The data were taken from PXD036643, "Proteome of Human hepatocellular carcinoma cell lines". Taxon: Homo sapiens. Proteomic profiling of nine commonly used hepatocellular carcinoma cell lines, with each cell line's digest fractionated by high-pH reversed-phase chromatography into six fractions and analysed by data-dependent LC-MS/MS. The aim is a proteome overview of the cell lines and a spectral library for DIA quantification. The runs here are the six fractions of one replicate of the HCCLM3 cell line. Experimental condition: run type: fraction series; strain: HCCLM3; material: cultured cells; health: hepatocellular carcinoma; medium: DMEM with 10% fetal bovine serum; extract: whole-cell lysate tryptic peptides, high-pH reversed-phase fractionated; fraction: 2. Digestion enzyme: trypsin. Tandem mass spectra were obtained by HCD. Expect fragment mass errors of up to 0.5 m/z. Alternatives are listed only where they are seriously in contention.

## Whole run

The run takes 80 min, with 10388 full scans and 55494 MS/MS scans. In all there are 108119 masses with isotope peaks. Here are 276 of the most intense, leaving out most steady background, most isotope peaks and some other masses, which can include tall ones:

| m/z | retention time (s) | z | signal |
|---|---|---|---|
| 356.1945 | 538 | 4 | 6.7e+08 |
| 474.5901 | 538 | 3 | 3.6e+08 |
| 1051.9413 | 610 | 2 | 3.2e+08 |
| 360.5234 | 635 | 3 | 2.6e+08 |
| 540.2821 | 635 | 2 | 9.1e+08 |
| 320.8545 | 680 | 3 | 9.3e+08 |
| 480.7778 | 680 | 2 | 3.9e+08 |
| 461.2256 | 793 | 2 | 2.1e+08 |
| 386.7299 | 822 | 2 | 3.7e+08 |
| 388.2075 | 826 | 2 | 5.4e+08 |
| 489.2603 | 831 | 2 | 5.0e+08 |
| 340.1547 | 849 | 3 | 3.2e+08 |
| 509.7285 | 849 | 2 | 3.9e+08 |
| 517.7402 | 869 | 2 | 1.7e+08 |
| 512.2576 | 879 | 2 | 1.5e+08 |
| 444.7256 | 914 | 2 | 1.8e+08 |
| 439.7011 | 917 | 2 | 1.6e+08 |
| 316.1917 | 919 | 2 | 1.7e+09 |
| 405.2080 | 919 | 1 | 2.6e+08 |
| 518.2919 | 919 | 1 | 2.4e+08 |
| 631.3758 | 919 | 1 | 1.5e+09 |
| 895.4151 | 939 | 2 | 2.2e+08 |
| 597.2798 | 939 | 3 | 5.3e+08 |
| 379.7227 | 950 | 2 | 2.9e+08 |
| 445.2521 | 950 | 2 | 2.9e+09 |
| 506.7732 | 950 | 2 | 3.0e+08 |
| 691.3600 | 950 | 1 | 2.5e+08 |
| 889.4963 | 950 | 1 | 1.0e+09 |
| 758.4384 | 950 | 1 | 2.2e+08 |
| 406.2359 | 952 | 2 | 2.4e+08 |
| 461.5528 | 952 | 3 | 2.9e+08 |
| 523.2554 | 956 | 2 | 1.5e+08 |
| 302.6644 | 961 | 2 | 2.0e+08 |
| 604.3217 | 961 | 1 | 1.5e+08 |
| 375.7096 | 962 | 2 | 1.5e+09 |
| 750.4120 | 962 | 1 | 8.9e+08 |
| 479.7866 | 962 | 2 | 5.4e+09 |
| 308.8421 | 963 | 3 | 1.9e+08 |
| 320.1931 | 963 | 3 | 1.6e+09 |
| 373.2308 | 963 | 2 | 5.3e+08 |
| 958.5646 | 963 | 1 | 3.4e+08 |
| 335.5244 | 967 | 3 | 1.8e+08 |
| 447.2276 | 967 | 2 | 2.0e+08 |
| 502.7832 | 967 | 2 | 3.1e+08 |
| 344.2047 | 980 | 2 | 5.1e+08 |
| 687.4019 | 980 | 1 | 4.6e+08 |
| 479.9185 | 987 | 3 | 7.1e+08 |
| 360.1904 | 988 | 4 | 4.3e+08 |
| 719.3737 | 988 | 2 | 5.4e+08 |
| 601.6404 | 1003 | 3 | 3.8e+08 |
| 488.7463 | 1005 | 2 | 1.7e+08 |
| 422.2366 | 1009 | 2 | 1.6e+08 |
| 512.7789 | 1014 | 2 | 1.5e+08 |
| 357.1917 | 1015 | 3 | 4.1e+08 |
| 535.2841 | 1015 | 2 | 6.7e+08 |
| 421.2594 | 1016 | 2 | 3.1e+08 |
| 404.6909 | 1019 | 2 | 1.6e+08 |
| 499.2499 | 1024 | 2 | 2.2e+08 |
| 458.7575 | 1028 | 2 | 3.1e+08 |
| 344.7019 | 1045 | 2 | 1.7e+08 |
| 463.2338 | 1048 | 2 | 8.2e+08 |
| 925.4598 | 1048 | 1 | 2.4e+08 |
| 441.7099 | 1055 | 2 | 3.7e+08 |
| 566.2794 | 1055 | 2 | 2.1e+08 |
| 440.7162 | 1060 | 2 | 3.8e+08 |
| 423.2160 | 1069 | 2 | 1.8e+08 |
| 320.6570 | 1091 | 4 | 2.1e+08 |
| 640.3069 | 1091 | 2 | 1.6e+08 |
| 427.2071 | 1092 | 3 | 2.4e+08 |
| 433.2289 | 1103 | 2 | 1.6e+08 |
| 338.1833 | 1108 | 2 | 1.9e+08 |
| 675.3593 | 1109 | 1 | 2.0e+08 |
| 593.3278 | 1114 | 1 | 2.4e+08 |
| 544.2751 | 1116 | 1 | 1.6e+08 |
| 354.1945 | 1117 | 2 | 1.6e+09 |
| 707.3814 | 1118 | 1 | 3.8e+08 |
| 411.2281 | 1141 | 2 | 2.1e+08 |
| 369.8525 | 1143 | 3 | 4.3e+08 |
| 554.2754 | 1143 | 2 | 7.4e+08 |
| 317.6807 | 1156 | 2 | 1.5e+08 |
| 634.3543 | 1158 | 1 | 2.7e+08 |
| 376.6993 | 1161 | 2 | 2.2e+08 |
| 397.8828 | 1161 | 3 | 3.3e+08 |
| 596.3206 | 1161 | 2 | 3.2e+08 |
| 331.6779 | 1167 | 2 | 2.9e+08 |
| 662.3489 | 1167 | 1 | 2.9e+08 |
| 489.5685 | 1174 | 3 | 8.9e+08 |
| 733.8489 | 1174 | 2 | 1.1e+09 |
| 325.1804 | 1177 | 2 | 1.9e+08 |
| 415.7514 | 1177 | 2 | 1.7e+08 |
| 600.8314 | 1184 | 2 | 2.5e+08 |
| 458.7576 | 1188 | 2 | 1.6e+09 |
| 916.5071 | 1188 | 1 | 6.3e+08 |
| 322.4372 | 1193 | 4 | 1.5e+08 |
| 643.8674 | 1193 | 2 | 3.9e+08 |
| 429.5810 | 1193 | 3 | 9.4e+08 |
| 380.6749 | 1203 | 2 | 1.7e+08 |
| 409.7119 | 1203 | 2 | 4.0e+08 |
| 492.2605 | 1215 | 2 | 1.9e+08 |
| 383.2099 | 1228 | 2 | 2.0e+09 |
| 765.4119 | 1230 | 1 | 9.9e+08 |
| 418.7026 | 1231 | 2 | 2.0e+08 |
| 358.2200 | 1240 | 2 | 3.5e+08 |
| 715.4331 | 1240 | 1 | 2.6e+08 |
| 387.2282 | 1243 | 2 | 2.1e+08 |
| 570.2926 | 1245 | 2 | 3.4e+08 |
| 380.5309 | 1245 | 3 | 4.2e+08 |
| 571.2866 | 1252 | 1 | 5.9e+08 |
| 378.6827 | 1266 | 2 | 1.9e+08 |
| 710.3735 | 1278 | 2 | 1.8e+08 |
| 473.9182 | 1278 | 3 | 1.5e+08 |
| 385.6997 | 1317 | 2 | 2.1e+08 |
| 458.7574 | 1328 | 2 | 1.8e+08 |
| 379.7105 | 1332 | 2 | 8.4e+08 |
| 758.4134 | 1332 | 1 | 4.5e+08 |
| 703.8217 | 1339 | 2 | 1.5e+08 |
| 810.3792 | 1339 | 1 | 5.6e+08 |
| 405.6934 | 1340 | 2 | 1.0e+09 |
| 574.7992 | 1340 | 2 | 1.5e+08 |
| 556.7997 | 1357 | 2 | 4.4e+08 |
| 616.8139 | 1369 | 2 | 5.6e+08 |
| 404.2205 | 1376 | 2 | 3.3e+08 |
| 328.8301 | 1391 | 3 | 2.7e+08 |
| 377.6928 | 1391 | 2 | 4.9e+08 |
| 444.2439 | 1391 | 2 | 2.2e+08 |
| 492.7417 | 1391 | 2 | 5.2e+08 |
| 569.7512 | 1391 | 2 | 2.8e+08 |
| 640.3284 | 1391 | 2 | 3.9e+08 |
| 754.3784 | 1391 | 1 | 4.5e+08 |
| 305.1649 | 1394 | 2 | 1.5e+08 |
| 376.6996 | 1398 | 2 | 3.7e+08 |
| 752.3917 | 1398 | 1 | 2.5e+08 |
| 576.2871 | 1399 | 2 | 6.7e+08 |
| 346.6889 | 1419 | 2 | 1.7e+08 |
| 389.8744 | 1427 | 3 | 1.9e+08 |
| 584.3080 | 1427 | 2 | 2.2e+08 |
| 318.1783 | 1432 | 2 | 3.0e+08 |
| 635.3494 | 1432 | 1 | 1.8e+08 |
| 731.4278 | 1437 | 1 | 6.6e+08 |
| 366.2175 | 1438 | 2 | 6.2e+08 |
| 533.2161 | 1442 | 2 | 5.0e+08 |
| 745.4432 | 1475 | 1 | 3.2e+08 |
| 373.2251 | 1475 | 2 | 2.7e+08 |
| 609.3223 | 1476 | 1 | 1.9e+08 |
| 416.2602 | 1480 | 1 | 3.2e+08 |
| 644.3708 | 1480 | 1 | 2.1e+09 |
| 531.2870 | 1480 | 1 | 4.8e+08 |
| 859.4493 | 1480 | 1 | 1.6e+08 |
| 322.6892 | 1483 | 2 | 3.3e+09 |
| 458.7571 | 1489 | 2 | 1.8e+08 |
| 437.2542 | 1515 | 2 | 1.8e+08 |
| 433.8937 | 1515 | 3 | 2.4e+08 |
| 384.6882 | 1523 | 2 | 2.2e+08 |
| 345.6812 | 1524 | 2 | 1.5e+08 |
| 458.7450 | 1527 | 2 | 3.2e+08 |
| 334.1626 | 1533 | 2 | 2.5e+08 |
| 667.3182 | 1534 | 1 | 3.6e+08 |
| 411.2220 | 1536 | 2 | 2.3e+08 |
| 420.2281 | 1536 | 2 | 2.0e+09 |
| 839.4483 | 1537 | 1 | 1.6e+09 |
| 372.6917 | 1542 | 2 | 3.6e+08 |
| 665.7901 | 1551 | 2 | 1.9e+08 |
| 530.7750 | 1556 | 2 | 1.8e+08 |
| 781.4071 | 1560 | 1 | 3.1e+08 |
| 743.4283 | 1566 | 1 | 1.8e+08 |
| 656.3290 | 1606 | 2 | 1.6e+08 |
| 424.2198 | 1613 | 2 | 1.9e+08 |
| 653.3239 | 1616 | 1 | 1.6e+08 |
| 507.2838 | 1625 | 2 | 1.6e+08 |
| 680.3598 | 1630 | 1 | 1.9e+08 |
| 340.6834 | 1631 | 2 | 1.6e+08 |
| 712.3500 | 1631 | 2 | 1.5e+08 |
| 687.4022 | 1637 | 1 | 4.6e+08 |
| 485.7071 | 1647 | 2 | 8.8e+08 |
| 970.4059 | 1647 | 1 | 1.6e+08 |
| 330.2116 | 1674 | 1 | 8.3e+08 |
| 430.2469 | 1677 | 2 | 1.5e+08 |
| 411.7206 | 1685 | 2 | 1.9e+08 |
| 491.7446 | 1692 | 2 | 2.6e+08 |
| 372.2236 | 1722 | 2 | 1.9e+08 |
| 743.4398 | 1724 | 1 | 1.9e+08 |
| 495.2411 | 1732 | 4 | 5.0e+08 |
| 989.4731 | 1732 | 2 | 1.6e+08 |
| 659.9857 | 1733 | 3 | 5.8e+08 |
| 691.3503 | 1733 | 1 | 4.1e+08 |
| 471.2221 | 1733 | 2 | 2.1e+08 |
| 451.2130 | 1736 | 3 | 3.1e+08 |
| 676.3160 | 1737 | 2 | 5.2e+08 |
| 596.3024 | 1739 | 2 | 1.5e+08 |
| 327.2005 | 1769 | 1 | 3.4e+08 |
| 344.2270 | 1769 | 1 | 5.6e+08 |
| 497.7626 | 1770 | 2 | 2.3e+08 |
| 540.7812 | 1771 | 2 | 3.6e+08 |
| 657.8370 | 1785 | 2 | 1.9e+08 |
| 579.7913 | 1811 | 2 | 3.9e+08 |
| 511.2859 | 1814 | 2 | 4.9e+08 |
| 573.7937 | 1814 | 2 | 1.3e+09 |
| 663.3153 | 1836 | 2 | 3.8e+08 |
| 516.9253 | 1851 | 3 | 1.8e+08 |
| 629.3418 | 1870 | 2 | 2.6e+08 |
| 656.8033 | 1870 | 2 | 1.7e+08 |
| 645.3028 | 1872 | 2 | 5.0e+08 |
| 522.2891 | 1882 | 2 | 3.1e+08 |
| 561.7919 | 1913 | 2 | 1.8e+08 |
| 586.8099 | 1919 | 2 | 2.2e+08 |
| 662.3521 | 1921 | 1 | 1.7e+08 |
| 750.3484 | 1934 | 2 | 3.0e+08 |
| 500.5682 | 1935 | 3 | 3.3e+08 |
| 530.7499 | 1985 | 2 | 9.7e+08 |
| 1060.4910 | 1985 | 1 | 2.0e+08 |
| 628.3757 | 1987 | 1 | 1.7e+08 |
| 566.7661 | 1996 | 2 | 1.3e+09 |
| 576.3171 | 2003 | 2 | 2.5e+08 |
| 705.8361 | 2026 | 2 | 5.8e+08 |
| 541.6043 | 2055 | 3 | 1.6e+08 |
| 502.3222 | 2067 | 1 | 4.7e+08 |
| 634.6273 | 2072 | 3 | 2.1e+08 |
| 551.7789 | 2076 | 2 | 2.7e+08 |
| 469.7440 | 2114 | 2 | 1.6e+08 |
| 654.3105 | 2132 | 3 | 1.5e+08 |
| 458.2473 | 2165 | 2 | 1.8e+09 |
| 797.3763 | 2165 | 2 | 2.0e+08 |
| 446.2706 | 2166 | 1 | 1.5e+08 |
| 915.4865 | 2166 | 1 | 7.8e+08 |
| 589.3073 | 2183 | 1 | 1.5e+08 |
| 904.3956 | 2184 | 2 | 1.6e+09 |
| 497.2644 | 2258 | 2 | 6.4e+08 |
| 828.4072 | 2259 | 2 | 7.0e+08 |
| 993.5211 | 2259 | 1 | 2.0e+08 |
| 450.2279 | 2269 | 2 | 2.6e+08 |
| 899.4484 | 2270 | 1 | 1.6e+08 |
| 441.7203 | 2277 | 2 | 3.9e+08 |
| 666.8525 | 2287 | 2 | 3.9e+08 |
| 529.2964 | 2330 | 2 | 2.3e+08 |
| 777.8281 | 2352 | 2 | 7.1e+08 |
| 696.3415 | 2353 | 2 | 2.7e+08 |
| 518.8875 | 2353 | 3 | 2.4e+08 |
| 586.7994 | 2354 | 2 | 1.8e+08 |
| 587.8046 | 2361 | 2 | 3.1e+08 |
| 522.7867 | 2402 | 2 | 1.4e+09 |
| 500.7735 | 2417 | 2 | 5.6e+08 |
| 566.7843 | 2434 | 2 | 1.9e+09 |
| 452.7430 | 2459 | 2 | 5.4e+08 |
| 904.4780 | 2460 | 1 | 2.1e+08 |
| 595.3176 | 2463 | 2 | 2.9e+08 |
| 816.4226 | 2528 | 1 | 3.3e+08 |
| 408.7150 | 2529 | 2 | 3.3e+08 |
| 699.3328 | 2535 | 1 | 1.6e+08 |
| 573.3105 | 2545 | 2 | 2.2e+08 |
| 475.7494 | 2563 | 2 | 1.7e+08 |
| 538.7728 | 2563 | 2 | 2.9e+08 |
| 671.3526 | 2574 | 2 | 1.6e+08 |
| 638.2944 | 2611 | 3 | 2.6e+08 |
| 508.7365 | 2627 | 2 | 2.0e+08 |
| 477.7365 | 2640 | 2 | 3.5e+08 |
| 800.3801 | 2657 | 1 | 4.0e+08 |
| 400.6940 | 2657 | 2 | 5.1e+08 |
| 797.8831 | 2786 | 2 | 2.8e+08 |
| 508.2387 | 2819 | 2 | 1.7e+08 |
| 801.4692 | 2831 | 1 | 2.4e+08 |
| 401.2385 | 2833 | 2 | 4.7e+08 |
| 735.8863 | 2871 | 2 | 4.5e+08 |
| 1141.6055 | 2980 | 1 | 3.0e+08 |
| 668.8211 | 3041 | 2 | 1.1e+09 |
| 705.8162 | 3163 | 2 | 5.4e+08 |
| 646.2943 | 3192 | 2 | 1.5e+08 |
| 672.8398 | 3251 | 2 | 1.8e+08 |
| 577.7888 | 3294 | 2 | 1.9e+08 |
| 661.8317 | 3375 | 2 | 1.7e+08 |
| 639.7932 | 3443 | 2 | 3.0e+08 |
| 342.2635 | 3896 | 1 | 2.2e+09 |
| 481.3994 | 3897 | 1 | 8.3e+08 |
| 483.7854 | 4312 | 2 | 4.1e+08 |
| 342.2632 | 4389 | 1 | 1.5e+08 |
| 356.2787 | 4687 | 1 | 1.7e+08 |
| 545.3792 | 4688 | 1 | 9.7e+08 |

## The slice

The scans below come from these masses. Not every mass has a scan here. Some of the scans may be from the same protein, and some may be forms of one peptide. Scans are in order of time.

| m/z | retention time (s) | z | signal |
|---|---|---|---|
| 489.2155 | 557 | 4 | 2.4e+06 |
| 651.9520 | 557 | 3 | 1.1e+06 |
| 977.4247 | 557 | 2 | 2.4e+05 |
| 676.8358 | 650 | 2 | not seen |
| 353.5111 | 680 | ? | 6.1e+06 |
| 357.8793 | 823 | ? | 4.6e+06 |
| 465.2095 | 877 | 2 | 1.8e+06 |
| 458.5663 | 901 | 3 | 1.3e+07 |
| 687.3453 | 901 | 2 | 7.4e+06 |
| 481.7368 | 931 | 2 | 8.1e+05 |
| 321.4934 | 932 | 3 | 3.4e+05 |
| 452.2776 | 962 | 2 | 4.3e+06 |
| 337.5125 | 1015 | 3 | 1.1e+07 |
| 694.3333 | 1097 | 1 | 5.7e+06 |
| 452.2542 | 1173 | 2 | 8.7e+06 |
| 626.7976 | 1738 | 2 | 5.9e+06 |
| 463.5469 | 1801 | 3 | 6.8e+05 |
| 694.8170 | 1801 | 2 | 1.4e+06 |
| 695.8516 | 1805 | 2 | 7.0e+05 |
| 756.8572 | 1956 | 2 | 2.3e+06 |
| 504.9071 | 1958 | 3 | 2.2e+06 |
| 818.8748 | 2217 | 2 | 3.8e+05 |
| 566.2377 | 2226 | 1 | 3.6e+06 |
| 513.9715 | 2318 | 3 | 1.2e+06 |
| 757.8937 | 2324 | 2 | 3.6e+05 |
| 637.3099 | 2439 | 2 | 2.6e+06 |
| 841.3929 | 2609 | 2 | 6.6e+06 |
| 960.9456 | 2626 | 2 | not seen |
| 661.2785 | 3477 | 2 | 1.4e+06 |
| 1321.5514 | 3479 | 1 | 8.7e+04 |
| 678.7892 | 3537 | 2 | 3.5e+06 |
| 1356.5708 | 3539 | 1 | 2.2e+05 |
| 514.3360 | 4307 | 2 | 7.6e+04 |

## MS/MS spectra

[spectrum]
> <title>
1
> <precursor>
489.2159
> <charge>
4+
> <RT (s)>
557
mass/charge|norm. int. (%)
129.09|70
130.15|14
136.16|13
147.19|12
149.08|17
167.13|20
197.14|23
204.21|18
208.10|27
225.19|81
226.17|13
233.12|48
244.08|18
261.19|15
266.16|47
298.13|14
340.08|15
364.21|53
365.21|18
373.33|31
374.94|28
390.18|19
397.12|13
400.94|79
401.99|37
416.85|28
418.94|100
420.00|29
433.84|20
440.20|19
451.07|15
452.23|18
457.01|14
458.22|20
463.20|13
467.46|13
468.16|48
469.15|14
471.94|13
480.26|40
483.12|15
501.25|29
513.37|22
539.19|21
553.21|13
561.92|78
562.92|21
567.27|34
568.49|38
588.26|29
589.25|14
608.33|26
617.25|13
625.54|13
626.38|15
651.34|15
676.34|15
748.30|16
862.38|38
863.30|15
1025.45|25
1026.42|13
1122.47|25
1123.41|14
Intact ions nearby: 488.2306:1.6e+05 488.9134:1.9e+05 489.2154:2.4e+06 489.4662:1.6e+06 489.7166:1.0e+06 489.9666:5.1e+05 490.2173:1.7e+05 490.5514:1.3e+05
ID: SHDGAVHKPYNC(cam)SHC(cam)GK - firm, 99%
From: Myc-associated zinc finger protein (MAZ, P56270)
Assigned peaks:
mz,ion
129.09,y(1)-H2O
136.16,imm. Y
147.19,y(1)
197.14,a(2)
204.21,y(2)
225.19,b(2)
340.08,b(3)
364.21,y(3)
365.21,y(3) iso1
374.94,y(9)(3+) or y(6)(2+)
397.12,b(4)
416.85,b(8)(2+)
440.20,a(5)
468.16,b(5)
469.15,b(5) iso1
501.25,y(4)
513.37,y(8)(2+)
539.19,y(14)(3+) or a(6)
561.92,y(9)(2+)
567.27,b(6)
588.26,y(5)
589.25,y(5) iso1
676.34,a(7)
748.30,y(6)
862.38,y(7)
863.30,y(7) iso1
1025.45,y(8)
1026.42,y(8) iso1
1122.47,y(9)
1123.41,y(9) iso1

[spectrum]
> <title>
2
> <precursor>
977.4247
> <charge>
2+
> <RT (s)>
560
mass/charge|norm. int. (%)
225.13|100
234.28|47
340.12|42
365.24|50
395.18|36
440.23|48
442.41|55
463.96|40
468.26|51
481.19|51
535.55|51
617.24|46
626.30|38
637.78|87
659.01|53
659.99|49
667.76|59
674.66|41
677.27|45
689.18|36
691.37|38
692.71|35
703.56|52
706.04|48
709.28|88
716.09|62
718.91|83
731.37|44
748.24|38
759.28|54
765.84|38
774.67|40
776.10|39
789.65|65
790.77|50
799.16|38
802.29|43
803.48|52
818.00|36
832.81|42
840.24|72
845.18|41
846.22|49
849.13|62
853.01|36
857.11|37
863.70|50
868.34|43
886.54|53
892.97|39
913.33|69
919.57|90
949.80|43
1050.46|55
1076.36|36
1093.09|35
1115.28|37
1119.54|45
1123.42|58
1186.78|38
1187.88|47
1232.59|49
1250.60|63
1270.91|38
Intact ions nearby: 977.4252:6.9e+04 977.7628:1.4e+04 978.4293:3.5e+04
Same neutral mass as scan 1, at another charge and at about the same time. The peaks in common include that scan's b(2), b(3), b(5) and y(6).
ID: SHDGAVHKPYNC(cam)SHC(cam)GK - good, 90%
From: Myc-associated zinc finger protein (MAZ, P56270)
Assigned peaks:
mz,ion
225.13,b(2)
340.12,b(3)
468.26,b(5)
748.24,y(6)
1250.60,y(10)

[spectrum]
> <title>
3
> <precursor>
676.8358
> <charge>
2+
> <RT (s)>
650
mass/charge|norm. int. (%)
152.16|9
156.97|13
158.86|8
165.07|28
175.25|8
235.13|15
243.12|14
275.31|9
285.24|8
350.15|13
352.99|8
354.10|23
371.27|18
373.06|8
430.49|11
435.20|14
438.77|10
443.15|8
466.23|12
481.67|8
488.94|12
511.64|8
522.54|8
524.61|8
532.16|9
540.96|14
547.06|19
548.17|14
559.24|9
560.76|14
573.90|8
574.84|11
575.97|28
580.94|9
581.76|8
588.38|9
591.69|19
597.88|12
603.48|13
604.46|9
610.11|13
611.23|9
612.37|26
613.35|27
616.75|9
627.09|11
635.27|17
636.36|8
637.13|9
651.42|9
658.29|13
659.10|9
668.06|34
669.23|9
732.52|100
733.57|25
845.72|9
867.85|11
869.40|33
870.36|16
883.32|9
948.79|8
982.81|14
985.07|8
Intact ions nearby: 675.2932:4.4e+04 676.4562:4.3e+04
ID: QNQLHPSSAQSR - firm, 99%
From: Adenomatous polyposis coli protein (APC, P25054)
Assigned peaks:
mz,ion
175.25,y(1)
243.12,b(2)
352.99,b(3)-H2O
354.10,b(3)-NH3
371.27,b(3)
373.06,y(3)-NH3
435.20,y(8)(2+)
466.23,b(4)-H2O
635.27,y(6)
636.36,y(6) iso1
668.06,precursor-H2O(2+)
732.52,y(7)
733.57,y(7) iso1
869.40,y(8)
870.36,y(8) iso1

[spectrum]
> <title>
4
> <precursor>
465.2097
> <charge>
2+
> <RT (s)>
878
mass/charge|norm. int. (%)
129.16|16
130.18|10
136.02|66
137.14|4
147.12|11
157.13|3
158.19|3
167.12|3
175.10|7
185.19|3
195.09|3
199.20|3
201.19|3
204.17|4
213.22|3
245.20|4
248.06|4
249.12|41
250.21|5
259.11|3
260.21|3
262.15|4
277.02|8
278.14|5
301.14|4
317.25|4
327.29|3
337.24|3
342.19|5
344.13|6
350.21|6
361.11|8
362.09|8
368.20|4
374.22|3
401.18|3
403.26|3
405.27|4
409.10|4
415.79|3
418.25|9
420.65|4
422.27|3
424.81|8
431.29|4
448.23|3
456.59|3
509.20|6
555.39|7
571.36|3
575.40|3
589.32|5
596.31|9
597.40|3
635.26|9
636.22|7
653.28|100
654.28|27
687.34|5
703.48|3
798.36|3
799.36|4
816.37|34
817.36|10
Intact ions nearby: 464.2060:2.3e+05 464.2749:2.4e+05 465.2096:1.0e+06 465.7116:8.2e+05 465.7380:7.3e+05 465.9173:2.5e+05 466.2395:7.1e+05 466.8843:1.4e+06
ID: LYGSSC(cam)SR - firm, 99%
From: Terminal uridylyltransferase 7 (TUT7, Q5VYS8)
Assigned peaks:
mz,ion
136.02,imm. Y
157.13,y(1)-H2O
175.10,y(1)
249.12,a(2)
259.11,b(2)-H2O
262.15,y(2)
403.26,b(4)-H2O
422.27,y(3)
509.20,y(4)
596.31,y(5)
597.40,y(5) iso1
635.26,y(6)-H2O
653.28,y(6)
654.28,y(6) iso1
798.36,y(7)-H2O
816.37,y(7)
817.36,y(7) iso1

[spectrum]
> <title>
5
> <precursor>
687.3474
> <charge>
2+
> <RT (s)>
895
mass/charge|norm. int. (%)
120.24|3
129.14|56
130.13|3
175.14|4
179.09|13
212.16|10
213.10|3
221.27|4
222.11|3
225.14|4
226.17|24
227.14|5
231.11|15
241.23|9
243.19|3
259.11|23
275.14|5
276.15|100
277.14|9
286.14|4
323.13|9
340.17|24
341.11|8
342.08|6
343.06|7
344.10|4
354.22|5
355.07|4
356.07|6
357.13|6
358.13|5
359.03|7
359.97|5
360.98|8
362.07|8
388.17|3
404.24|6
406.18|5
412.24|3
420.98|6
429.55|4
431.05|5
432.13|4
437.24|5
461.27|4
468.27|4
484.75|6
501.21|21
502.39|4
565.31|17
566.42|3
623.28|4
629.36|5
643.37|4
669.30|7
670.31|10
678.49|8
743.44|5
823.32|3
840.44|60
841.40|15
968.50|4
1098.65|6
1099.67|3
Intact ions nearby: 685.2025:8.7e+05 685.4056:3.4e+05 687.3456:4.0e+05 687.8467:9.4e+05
ID: EEFKPNKPKPC(cam) - firm, 99%
From: 5'-3' exoribonuclease 2 (XRN2, Q9H0D6)
Assigned peaks:
mz,ion
120.24,imm. F
179.09,y(1)
231.11,a(2)
241.23,b(2)-H2O
259.11,b(2)
276.15,y(2)
388.17,b(3)-H2O
404.24,y(3)
406.18,b(3)
484.75,y(8)(2+)
501.21,y(4)
502.39,y(4) iso1
629.36,y(5)
678.49,precursor-H2O(2+)
743.44,y(6)
840.44,y(7)
841.40,y(7) iso1
968.50,y(8)
1098.65,b(9)
1099.67,b(9) iso1

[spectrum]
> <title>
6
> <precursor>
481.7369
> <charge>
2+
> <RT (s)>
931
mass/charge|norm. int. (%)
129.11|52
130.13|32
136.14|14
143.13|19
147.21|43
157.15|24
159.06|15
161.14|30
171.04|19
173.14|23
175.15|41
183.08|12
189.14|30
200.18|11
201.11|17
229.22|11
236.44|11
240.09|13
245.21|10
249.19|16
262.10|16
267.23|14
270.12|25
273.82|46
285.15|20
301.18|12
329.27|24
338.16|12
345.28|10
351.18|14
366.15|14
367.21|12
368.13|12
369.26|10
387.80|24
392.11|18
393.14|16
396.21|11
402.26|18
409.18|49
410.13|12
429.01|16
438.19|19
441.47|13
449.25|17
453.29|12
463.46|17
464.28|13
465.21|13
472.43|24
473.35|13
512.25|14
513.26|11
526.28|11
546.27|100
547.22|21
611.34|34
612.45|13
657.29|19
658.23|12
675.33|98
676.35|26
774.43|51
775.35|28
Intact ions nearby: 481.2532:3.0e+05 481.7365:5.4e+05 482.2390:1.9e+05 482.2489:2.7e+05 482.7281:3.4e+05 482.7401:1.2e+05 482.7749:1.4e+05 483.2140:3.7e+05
ID: STVEHFSR - firm, 99%
From: Protein Jade-3 (JADE3, Q92613)
Assigned peaks:
mz,ion
157.15,y(1)-H2O
161.14,a(2)
171.04,b(2)-H2O
175.15,y(1)
189.14,b(2)
262.10,y(2)
270.12,b(3)-H2O
273.82,y(4)(2+)
338.16,y(5)(2+)
387.80,y(6)(2+)
409.18,y(3)
410.13,y(3) iso1
438.19,y(7)(2+)
546.27,y(4)
547.22,y(4) iso1
657.29,y(5)-H2O
675.33,y(5)
676.35,y(5) iso1
774.43,y(6)
775.35,y(6) iso1

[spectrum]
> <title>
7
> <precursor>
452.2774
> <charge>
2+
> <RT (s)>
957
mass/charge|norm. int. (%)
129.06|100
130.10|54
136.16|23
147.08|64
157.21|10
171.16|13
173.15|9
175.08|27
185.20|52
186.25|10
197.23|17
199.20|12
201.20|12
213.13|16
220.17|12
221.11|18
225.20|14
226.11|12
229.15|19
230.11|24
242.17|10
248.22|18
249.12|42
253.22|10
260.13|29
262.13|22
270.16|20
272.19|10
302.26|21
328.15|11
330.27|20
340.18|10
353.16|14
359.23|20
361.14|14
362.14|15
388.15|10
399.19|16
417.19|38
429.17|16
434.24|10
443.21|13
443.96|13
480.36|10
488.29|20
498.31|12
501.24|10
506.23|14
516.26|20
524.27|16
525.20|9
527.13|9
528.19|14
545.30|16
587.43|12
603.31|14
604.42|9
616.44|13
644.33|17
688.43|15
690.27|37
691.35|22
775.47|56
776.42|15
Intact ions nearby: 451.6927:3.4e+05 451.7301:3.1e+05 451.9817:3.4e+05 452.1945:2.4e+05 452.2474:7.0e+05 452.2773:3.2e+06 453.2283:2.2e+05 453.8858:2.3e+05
ID: KSTVEVIK - firm, 99%
From: Dystonin (DST, Q03001)
Assigned peaks:
mz,ion
129.06,y(1)-H2O
147.08,y(1)
242.17,y(2)-H2O
260.13,y(2)
359.23,y(3)
399.19,b(4)-NH3
443.21,precursor-H2O(2+)
488.29,y(4)
528.19,b(5)-NH3
545.30,b(5)
587.43,y(5)
644.33,b(6)
688.43,y(6)
775.47,y(7)
776.42,y(7) iso1

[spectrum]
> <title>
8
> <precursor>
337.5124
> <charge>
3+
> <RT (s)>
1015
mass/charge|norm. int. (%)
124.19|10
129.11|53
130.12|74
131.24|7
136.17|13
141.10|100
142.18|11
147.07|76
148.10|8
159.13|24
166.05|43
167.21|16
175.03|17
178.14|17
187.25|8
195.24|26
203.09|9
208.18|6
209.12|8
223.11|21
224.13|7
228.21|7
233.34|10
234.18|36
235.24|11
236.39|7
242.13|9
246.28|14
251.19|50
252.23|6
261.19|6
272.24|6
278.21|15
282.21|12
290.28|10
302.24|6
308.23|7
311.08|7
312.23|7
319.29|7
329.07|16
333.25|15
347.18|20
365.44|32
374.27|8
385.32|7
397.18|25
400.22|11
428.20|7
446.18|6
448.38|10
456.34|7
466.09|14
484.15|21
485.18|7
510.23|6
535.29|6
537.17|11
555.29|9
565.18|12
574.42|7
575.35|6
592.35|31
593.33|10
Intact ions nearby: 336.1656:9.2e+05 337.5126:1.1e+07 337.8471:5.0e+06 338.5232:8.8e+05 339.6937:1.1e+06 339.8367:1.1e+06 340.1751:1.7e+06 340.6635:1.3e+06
ID: no reliable match

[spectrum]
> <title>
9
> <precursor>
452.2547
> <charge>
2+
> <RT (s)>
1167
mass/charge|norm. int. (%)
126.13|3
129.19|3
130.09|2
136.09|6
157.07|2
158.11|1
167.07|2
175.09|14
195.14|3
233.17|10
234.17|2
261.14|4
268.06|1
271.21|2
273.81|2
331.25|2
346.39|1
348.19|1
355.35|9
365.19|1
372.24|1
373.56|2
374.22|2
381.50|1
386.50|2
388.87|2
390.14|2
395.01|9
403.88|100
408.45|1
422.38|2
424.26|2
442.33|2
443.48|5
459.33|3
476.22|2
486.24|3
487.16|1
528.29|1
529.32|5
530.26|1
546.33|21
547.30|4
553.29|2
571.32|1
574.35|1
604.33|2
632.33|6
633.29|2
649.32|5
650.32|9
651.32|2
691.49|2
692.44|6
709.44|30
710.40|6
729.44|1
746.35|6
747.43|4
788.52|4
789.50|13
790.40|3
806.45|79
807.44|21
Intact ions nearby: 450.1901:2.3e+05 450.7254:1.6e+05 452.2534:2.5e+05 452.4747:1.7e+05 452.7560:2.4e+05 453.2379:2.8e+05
ID: unknown

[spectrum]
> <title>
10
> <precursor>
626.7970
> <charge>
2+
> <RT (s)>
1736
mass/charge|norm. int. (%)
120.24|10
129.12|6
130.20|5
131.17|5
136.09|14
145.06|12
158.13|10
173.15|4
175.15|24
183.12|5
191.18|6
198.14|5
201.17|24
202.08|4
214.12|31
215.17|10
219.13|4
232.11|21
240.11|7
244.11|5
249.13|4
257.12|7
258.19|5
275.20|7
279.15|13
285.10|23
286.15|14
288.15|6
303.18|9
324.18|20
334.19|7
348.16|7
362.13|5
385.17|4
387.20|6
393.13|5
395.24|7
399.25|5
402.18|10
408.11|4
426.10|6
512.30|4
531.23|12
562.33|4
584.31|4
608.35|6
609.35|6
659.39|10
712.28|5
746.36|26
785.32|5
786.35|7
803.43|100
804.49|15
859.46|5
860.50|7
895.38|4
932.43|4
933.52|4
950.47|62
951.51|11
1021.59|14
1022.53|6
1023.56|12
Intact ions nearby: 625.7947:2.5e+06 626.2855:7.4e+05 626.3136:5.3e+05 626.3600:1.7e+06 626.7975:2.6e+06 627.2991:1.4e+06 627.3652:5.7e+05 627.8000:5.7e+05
ID: SGSAFGSQENLR - firm, 99%
From: Dedicator of cytokinesis protein 7 (DOCK7, Q96N67)
Assigned peaks:
mz,ion
120.24,imm. F
145.06,b(2)
158.13,y(1)-NH3
175.15,y(1)
214.12,b(3)-H2O
232.11,b(3)
275.20,a(4)
285.10,b(4)-H2O
288.15,y(2)
303.18,b(4)
385.17,y(3)-NH3
402.18,y(3) or y(7)(2+)
531.23,y(4)
659.39,y(5)
746.36,y(6)
785.32,y(7)-H2O
786.35,y(7)-NH3
803.43,y(7)
804.49,y(7) iso1
932.43,y(8)-H2O
950.47,y(8)
951.51,y(8) iso1
1021.59,y(9)
1022.53,y(9) iso1

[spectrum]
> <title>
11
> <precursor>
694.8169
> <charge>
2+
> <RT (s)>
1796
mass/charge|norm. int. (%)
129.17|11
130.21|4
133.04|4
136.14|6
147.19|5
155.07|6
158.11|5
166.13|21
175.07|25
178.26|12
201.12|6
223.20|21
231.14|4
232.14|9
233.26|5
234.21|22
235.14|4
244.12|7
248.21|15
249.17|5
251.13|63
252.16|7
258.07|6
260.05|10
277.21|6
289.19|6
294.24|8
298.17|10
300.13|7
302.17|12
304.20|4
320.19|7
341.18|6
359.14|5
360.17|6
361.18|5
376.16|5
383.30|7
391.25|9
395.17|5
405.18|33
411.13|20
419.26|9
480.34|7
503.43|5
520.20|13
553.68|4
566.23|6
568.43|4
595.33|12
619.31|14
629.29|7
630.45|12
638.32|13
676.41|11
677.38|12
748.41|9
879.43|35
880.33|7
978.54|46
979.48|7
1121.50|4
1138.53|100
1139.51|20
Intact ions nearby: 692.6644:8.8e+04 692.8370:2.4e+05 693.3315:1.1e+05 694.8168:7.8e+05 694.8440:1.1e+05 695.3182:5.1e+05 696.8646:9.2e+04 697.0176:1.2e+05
ID: LHC(cam)VMEVDTER - firm, 99%
From: ATP-binding cassette sub-family F member 2 (ABCF2, Q9UG63)
Assigned peaks:
mz,ion
158.11,y(1)-NH3
175.07,y(1)
223.20,a(2)
251.13,b(2)
304.20,y(2)
383.30,a(3)
405.18,y(3)
411.13,b(3)
520.20,y(4)
619.31,y(5)
638.32,y(10)(2+)
748.41,y(6)
879.43,y(7)
880.33,y(7) iso1
978.54,y(8)
979.48,y(8) iso1
1121.50,y(9)-NH3
1138.53,y(9)
1139.51,y(9) iso1

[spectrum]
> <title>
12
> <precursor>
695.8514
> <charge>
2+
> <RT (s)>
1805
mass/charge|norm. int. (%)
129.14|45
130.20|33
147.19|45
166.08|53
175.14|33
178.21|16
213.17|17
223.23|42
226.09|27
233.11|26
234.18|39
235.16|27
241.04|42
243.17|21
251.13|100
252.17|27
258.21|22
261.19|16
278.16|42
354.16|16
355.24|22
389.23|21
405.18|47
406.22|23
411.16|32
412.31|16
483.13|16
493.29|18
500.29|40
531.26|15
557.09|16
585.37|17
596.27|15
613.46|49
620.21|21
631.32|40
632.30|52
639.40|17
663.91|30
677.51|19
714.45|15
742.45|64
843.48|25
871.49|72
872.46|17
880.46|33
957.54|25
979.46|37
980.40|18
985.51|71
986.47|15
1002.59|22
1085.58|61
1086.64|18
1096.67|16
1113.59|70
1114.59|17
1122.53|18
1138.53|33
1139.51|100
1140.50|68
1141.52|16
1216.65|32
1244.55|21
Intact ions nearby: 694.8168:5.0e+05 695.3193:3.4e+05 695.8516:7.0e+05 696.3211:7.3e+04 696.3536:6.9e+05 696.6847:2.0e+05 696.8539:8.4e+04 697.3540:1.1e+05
ID: TRLELEENQMK - firm, 99%
From: ATP-binding cassette sub-family F member 2 (ABCF2, Q9UG63)
Assigned peaks:
mz,ion
129.14,y(1)-H2O
147.19,y(1)
258.21,b(2)
261.19,y(2)-NH3
278.16,y(2)
354.16,b(3)-NH3
389.23,y(3)-NH3
406.22,y(3)
493.29,b(8)(2+)
500.29,b(4)
585.37,a(5)
613.46,b(5)
714.45,a(6)
742.45,b(6)
843.48,a(7)
871.49,b(7)
872.46,b(7) iso1
957.54,a(8)
985.51,b(8)
986.47,b(8) iso1
1113.59,b(9)
1114.59,b(9) iso1
1244.55,b(10)

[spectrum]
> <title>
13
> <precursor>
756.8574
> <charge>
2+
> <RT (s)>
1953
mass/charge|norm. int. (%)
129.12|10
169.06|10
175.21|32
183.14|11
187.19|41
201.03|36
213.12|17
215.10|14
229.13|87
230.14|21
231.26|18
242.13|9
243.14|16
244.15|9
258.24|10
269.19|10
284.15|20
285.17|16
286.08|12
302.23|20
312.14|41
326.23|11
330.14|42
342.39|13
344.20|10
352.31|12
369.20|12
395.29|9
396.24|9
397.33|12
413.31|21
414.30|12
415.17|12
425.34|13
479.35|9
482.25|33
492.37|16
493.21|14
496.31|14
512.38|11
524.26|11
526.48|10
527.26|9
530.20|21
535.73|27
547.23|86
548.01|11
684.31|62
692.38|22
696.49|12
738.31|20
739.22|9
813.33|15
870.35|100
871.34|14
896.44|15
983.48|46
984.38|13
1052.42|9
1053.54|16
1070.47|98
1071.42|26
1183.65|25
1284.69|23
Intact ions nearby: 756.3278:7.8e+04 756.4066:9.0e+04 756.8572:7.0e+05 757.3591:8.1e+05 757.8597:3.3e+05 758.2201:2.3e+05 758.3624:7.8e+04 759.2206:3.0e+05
ID: VETISLGEHPC(cam)DR - firm, 99%
From: Protein ECT2 (ECT2, Q9H8V3)
Assigned peaks:
mz,ion
175.21,y(1)
201.03,a(2)
229.13,b(2)
302.23,a(3)
312.14,b(3)-H2O
330.14,b(3)
425.34,b(4)-H2O
492.37,y(8)(2+)
512.38,b(5)-H2O
530.20,b(5) or y(4)-NH3
535.73,y(9)(2+)
547.23,y(4)
684.31,y(5)
813.33,y(6)
870.35,y(7)
871.34,y(7) iso1
983.48,y(8)
984.38,y(8) iso1
1052.42,y(9)-H2O
1070.47,y(9)
1071.42,y(9) iso1
1183.65,y(10)
1284.69,y(11)

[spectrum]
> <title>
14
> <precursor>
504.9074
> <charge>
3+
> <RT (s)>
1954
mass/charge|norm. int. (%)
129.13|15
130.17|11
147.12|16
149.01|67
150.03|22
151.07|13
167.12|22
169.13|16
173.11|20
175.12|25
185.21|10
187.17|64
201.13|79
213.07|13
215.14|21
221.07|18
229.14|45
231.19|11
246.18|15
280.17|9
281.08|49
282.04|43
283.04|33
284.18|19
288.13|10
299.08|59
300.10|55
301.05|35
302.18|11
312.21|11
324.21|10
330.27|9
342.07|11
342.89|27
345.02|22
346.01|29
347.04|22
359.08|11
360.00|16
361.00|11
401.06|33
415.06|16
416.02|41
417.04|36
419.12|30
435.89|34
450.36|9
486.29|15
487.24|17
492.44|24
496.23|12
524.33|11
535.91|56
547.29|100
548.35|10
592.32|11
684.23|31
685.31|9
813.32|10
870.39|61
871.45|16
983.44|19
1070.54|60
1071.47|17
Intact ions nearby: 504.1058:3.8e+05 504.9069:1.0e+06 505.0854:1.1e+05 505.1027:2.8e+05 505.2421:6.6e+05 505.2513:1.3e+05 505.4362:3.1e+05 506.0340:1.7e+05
Same neutral mass as scan 13, in a different charge state and at about the same time. Shared peaks include that scan's y(4), y(5), y(6), y(7), y(8), y(8)(2+), y(9) and y(9)(2+).
ID: VETISLGEHPC(cam)DR - firm, 99%
From: Protein ECT2 (ECT2, Q9H8V3)
Assigned peaks:
mz,ion
175.12,y(1)
201.13,a(2)
229.14,b(2)
312.21,b(3)-H2O
330.27,b(3)
342.89,y(5)(2+)
435.89,y(7)(2+)
492.44,y(8)(2+)
535.91,y(9)(2+)
547.29,y(4)
548.35,y(4) iso1
592.32,y(10)(2+)
684.23,y(5)
685.31,y(5) iso1
813.32,y(6)
870.39,y(7)
871.45,y(7) iso1
983.44,y(8)
1070.54,y(9)
1071.47,y(9) iso1

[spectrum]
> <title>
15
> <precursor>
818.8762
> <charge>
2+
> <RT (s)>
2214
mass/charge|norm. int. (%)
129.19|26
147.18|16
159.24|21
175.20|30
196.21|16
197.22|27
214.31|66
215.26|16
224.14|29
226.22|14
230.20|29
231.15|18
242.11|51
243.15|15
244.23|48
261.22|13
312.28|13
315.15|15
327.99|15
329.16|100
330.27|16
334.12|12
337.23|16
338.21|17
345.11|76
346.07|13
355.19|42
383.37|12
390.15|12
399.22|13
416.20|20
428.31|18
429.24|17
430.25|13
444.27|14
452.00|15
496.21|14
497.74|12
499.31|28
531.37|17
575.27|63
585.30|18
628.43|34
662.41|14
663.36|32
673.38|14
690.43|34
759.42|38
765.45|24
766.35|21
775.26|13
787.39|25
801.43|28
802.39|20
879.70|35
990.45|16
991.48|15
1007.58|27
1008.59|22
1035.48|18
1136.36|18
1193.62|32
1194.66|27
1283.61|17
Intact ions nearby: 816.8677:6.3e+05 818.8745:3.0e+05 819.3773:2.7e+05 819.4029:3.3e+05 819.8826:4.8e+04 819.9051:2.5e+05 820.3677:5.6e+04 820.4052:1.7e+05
ID: NN(deam)DVWQNHEAVPGR - tentative, 50%; else N(deam)NDVWQNHEAVPGR - tentative, 50%
Localization is not certain.
From: Golgi integral membrane protein 4 (GOLIM4, O00461)
Assigned peaks for the first candidate:
mz,ion
159.24,imm. W
175.20,y(1)
230.20,b(2)
312.28,y(3)-NH3
329.16,y(3)
345.11,b(3)
383.37,y(7)(2+)
416.20,a(4)
428.31,y(4)
444.27,b(4)
499.31,y(5)
628.43,y(6)
765.45,y(7)
879.70,y(8)
1007.58,y(9)
1008.59,y(9) iso1
1193.62,y(10)
1194.66,y(10) iso1

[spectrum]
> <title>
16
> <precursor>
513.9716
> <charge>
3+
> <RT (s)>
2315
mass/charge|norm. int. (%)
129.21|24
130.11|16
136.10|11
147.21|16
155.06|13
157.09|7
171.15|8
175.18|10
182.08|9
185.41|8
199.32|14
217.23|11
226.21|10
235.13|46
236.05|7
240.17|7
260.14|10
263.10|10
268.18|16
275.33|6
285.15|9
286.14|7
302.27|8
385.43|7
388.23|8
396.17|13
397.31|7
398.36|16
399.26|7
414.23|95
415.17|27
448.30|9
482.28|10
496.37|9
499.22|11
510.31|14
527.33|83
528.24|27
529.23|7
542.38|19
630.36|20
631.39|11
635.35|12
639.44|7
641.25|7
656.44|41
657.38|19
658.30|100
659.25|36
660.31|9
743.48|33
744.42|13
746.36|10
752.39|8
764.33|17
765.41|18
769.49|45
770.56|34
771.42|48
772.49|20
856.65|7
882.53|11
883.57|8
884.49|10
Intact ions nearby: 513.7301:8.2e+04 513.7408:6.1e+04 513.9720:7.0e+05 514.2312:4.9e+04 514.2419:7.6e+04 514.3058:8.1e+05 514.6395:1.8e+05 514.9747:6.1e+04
ID: RQLEMILNKPGLK - firm, 99%
From: Aldo-keto reductase family 1 member C1 (AKR1C1, Q04828) (or a close relative)
Assigned peaks:
mz,ion
129.21,a(1) or y(1)-H2O
147.21,y(1)
260.14,y(2)
268.18,b(2)-NH3
285.15,b(2)
385.43,y(7)(2+)
398.36,b(3)
414.23,y(4)
415.17,y(4) iso1
510.31,b(4)-NH3
527.33,b(4)
528.24,b(4) iso1
542.38,y(5)
630.36,a(5)
639.44,y(6)-NH3
656.44,y(6)
657.38,y(6) iso1
658.30,b(5)
659.25,b(5) iso1
769.49,y(7)
771.42,b(6)
772.49,b(6) iso1
882.53,y(8)
883.57,y(8) iso1
884.49,b(7)

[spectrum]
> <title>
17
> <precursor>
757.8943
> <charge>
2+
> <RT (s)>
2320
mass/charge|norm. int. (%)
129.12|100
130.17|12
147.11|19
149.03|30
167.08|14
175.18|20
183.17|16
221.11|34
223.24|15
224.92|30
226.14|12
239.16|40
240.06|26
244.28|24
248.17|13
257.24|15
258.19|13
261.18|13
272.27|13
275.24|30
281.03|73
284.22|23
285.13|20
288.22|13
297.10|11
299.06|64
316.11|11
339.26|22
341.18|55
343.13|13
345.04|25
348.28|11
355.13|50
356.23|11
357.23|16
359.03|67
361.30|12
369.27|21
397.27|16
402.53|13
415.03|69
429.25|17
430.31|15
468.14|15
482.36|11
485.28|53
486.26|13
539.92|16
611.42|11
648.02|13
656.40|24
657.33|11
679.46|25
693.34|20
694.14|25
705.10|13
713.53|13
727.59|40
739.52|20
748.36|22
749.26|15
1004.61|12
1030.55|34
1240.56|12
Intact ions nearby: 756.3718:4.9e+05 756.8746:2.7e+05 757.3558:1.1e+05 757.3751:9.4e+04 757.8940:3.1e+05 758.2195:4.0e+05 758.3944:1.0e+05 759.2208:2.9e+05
ID: KEDWNEIDPIKK - firm, 99%
From: Polypeptide N-acetylgalactosaminyltransferase 2 (GALNT2, Q10471)
Assigned peaks:
mz,ion
129.12,y(1)-H2O
147.11,y(1)
257.24,y(2)-H2O
275.24,y(2)
345.04,a(3)
355.13,b(3)-H2O
357.23,y(6)(2+)
485.28,y(4)
486.26,y(4) iso1
656.40,b(5)-NH3
657.33,b(5)-NH3 iso1
694.14,y(11)(2+)
713.53,y(6)
1030.55,b(8)
1240.56,b(10)

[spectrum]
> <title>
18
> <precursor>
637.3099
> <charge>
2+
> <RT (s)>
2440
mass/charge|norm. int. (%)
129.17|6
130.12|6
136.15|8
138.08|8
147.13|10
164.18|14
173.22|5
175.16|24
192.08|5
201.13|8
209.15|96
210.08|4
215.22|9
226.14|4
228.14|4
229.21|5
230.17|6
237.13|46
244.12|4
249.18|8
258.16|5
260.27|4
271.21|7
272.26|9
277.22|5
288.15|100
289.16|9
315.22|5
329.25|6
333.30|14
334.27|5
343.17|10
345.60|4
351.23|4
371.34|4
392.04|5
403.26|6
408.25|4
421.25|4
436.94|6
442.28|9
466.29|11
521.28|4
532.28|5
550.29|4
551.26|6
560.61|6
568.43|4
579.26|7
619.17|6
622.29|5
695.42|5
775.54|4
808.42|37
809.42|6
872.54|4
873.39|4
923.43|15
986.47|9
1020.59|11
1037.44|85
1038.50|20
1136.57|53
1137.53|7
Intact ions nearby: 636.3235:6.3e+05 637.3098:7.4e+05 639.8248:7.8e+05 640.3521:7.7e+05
ID: HVNDLYEDLR - firm, 99%
From: Dystonin (DST, Q03001)
Assigned peaks:
mz,ion
136.15,imm. Y
175.16,y(1)
209.15,a(2)
237.13,b(2)
271.21,y(2)-NH3
288.15,y(2)
333.30,b(3)-H2O
351.23,b(3)
403.26,y(3)
466.29,b(4)
532.28,y(4)
551.26,a(5)
579.26,b(5)
695.42,y(5)
808.42,y(6)
809.42,y(6) iso1
923.43,y(7)
986.47,b(8)
1037.44,y(8)
1038.50,y(8) iso1
1136.57,y(9)
1137.53,y(9) iso1

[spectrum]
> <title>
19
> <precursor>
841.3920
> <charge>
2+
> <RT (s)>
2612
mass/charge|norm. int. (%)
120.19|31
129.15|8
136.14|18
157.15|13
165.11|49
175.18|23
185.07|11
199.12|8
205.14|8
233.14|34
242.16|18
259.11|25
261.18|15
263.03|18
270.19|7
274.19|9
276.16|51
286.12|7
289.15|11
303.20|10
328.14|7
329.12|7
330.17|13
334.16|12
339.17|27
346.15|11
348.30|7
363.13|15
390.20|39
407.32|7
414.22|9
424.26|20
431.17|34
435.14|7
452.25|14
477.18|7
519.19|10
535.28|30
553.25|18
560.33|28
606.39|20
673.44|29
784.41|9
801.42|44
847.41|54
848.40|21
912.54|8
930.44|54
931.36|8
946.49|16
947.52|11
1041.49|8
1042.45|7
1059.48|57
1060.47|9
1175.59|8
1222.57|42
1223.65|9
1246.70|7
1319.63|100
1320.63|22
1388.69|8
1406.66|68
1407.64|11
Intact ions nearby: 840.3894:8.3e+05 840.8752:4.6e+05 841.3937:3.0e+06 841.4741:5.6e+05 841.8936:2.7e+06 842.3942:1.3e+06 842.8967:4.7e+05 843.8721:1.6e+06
ID: FQSPYEEQLEQQR - firm, 99%
From: Golgi integral membrane protein 4 (GOLIM4, O00461)
Assigned peaks:
mz,ion
136.14,imm. Y
157.15,y(1)-H2O
175.18,y(1)
259.11,b(2)-NH3
276.16,b(2)
286.12,y(2)-NH3
303.20,y(2)
346.15,b(3)-NH3
363.13,b(3)
414.22,y(3)-NH3
431.17,y(3)
560.33,y(4)
606.39,b(5)-NH3
673.44,y(5)
784.41,y(6)-NH3
801.42,y(6)
912.54,y(7)-H2O
930.44,y(7)
931.36,y(7) iso1
1041.49,y(8)-H2O
1059.48,y(8)
1060.47,y(8) iso1
1222.57,y(9)
1223.65,y(9) iso1
1319.63,y(10)
1320.63,y(10) iso1
1388.69,y(11)-H2O
1406.66,y(11)
1407.64,y(11) iso1

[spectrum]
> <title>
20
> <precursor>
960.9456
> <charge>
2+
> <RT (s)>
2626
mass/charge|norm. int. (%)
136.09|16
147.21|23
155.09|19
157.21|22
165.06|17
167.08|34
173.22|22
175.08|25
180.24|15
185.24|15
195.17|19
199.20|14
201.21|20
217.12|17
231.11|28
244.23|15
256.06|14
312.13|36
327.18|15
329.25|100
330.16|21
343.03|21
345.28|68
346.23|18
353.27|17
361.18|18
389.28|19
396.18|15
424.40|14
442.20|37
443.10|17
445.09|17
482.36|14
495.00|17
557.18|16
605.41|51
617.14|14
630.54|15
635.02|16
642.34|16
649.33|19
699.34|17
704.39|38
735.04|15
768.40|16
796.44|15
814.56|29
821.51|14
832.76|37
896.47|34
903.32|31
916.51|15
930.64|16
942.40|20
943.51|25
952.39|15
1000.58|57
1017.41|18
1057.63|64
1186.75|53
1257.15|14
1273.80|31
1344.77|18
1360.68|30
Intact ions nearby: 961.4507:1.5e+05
ID: AESGDTSSEGPAQVYLPGR - firm, 99%
From: Glutamate-rich WD repeat-containing protein 1 (GRWD1, Q9BQ67)
Assigned peaks:
mz,ion
136.09,imm. Y
157.21,y(1)-H2O
173.22,a(2)
175.08,y(1)
201.21,b(2)
327.18,b(4)-H2O
329.25,y(3)
345.28,b(4)
424.40,y(4)-H2O
442.20,y(4) or b(5)-H2O
605.41,y(5)
704.39,y(6)
814.56,y(7)-H2O
832.76,y(7)
903.32,y(8) or b(10)-H2O
1000.58,y(9)
1057.63,y(10)
1186.75,y(11)
1273.80,y(12)
1360.68,y(13)

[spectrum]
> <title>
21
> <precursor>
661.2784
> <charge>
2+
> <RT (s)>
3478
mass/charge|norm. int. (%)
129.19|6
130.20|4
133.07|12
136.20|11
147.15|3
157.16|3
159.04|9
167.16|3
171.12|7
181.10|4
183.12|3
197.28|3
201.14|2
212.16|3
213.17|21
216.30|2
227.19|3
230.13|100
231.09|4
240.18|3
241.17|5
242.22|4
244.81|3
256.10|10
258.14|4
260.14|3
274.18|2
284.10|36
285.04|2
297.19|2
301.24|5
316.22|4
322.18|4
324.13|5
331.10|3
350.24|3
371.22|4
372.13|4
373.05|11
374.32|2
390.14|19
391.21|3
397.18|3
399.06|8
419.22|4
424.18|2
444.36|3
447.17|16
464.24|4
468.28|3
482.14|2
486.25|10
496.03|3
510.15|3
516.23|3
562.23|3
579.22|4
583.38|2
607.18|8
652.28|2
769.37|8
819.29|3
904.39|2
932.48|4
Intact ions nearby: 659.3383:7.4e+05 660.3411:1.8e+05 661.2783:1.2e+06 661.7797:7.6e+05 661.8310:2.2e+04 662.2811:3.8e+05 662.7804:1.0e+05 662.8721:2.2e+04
ID: LGAEDPWYC(cam)PN - firm, 99%
From: Ubiquitin carboxyl-terminal hydrolase 15 (USP15, Q9Y4E8)
Assigned peaks:
mz,ion
133.07,y(1)
136.20,imm. Y
159.04,imm. W
171.12,b(2)
212.16,y(2)-H2O
213.17,y(2)-NH3
230.13,y(2)
371.22,b(4)
372.13,y(3)-H2O
373.05,y(3)-NH3
390.14,y(3)
391.21,y(3) iso1
468.28,b(5)-H2O
486.25,b(5)
583.38,b(6)
769.37,b(7)
819.29,y(6)-NH3
904.39,a(8)
932.48,b(8)

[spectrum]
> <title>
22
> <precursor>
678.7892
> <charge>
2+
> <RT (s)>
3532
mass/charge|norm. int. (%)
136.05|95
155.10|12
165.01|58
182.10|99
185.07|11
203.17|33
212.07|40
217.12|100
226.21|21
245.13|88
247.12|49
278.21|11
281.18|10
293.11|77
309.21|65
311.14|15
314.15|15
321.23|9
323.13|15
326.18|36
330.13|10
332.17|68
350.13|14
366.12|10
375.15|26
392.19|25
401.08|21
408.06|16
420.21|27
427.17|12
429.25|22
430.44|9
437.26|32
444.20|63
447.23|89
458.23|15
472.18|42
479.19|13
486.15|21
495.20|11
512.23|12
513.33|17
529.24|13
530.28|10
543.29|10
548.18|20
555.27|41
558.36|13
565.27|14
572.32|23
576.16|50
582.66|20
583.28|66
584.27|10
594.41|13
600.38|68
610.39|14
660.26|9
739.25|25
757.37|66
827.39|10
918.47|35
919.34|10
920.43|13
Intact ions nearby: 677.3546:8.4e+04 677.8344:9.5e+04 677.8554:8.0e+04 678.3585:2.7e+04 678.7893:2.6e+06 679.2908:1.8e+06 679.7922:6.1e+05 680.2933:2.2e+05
ID: AGPPNYPFSDEY - firm, 99%
From: Aldo-keto reductase family 1 member C1 (AKR1C1, Q04828) (or a close relative)
Assigned peaks:
mz,ion
136.05,imm. Y
182.10,y(1)
226.21,b(3)
311.14,y(2)
323.13,b(4)
420.21,b(5)-NH3
437.26,b(5)
495.20,y(4)-H2O
513.33,y(4)
600.38,b(6)
660.26,y(5)
757.37,y(6)
827.39,b(8)-NH3
920.43,y(7)

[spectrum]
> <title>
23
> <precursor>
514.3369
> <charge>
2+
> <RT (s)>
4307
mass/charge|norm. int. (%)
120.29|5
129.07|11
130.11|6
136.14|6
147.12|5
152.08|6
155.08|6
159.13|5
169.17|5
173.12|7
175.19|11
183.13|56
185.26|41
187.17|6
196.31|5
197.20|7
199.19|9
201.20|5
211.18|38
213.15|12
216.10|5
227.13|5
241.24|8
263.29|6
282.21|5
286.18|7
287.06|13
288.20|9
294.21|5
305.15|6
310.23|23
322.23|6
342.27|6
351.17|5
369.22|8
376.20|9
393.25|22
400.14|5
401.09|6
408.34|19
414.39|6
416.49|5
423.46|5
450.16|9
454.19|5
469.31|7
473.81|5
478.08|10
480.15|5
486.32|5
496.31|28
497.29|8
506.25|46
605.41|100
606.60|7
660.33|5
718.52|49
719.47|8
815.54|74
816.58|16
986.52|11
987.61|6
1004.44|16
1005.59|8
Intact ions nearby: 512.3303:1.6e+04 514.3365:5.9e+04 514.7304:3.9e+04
ID: LVPLVIAFR - firm, 99%
From: Terminal uridylyltransferase 7 (TUT7, Q5VYS8)
Assigned peaks:
mz,ion
175.19,y(1)
185.26,a(2)
213.15,b(2)
282.21,a(3)
305.15,y(2)-NH3
310.23,b(3)
322.23,y(2)
376.20,y(3)-NH3
393.25,y(3)
408.34,y(7)(2+)
423.46,b(4)
506.25,y(4)
605.41,y(5)
606.60,y(5) iso1
718.52,y(6)
719.47,y(6) iso1
815.54,y(7)
816.58,y(7) iso1

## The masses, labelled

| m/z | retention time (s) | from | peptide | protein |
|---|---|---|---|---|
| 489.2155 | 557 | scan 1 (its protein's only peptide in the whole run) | SHDGAVHKPYNC(cam)SHC(cam)GK | MAZ (rests on one peptide) |
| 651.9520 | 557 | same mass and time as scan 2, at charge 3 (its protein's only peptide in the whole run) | SHDGAVHKPYNC(cam)SHC(cam)GK | MAZ (rests on one peptide) |
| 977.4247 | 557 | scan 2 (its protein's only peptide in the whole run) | SHDGAVHKPYNC(cam)SHC(cam)GK | MAZ (rests on one peptide) |
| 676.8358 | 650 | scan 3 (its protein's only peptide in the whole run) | QNQLHPSSAQSR | APC (rests on one peptide) |
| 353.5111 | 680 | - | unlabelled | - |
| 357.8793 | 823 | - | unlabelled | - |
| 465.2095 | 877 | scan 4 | LYGSSC(cam)SR | TUT7 |
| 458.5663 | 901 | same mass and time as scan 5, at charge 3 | EEFKPNKPKPC(cam) | XRN2 |
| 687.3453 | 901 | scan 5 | EEFKPNKPKPC(cam) | XRN2 |
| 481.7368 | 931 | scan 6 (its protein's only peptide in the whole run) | STVEHFSR | JADE3 (rests on one peptide) |
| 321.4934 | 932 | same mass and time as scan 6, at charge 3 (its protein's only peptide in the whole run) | STVEHFSR | JADE3 (rests on one peptide) |
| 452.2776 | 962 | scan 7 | KSTVEVIK | DST |
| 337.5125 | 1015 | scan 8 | unlabelled | - |
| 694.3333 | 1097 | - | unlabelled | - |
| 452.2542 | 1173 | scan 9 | unlabelled | - |
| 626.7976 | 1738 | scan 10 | SGSAFGSQENLR | DOCK7 |
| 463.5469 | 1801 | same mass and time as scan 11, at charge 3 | LHC(cam)VMEVDTER | ABCF2 |
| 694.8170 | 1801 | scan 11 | LHC(cam)VMEVDTER | ABCF2 |
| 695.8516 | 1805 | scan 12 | TRLELEENQMK | ABCF2 |
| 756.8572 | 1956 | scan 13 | VETISLGEHPC(cam)DR | ECT2 |
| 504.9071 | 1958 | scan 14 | VETISLGEHPC(cam)DR | ECT2 |
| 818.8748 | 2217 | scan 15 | NN(deam)DVWQNHEAVPGR (site uncertain) | GOLIM4 |
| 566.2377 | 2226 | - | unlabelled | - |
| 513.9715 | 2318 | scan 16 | RQLEMILNKPGLK | AKR1C1 (or a close relative) |
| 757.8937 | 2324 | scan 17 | KEDWNEIDPIKK | GALNT2 |
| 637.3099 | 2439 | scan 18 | HVNDLYEDLR | DST |
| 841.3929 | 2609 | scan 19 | FQSPYEEQLEQQR | GOLIM4 |
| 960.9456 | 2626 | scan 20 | AESGDTSSEGPAQVYLPGR | GRWD1 |
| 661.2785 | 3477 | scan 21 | LGAEDPWYC(cam)PN | USP15 |
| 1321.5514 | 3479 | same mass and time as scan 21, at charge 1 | LGAEDPWYC(cam)PN | USP15 |
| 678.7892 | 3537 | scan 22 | AGPPNYPFSDEY | AKR1C1 (or a close relative) |
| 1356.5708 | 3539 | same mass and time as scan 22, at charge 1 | AGPPNYPFSDEY | AKR1C1 (or a close relative) |
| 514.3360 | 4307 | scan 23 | LVPLVIAFR | TUT7 |

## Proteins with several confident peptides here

- Scans 4 and 23: 2 peptides of Terminal uridylyltransferase 7 (TUT7, Q5VYS8). These scans cover residues 338-345 and 433-441 of its 1495 residues.
- Scans 7 and 18: 2 peptides of Dystonin (DST, Q03001). These scans cover residues 55-64 and 5446-5453 of its 7570 residues.
- Scans 11 and 12: 2 peptides of ATP-binding cassette sub-family F member 2 (ABCF2, Q9UG63). These scans cover residues 159-169 and 316-326 of its 623 residues.
- Scans 15 and 19: 2 peptides of Golgi integral membrane protein 4 (GOLIM4, O00461). These scans cover residues 285-298 and 403-415 of its 696 residues.
- Scans 16 and 22: 2 peptides of Aldo-keto reductase family 1 member C1 (AKR1C1, Q04828). These scans cover residues 171-183 and 312-323 of its 323 residues. Each could also come from a close relative.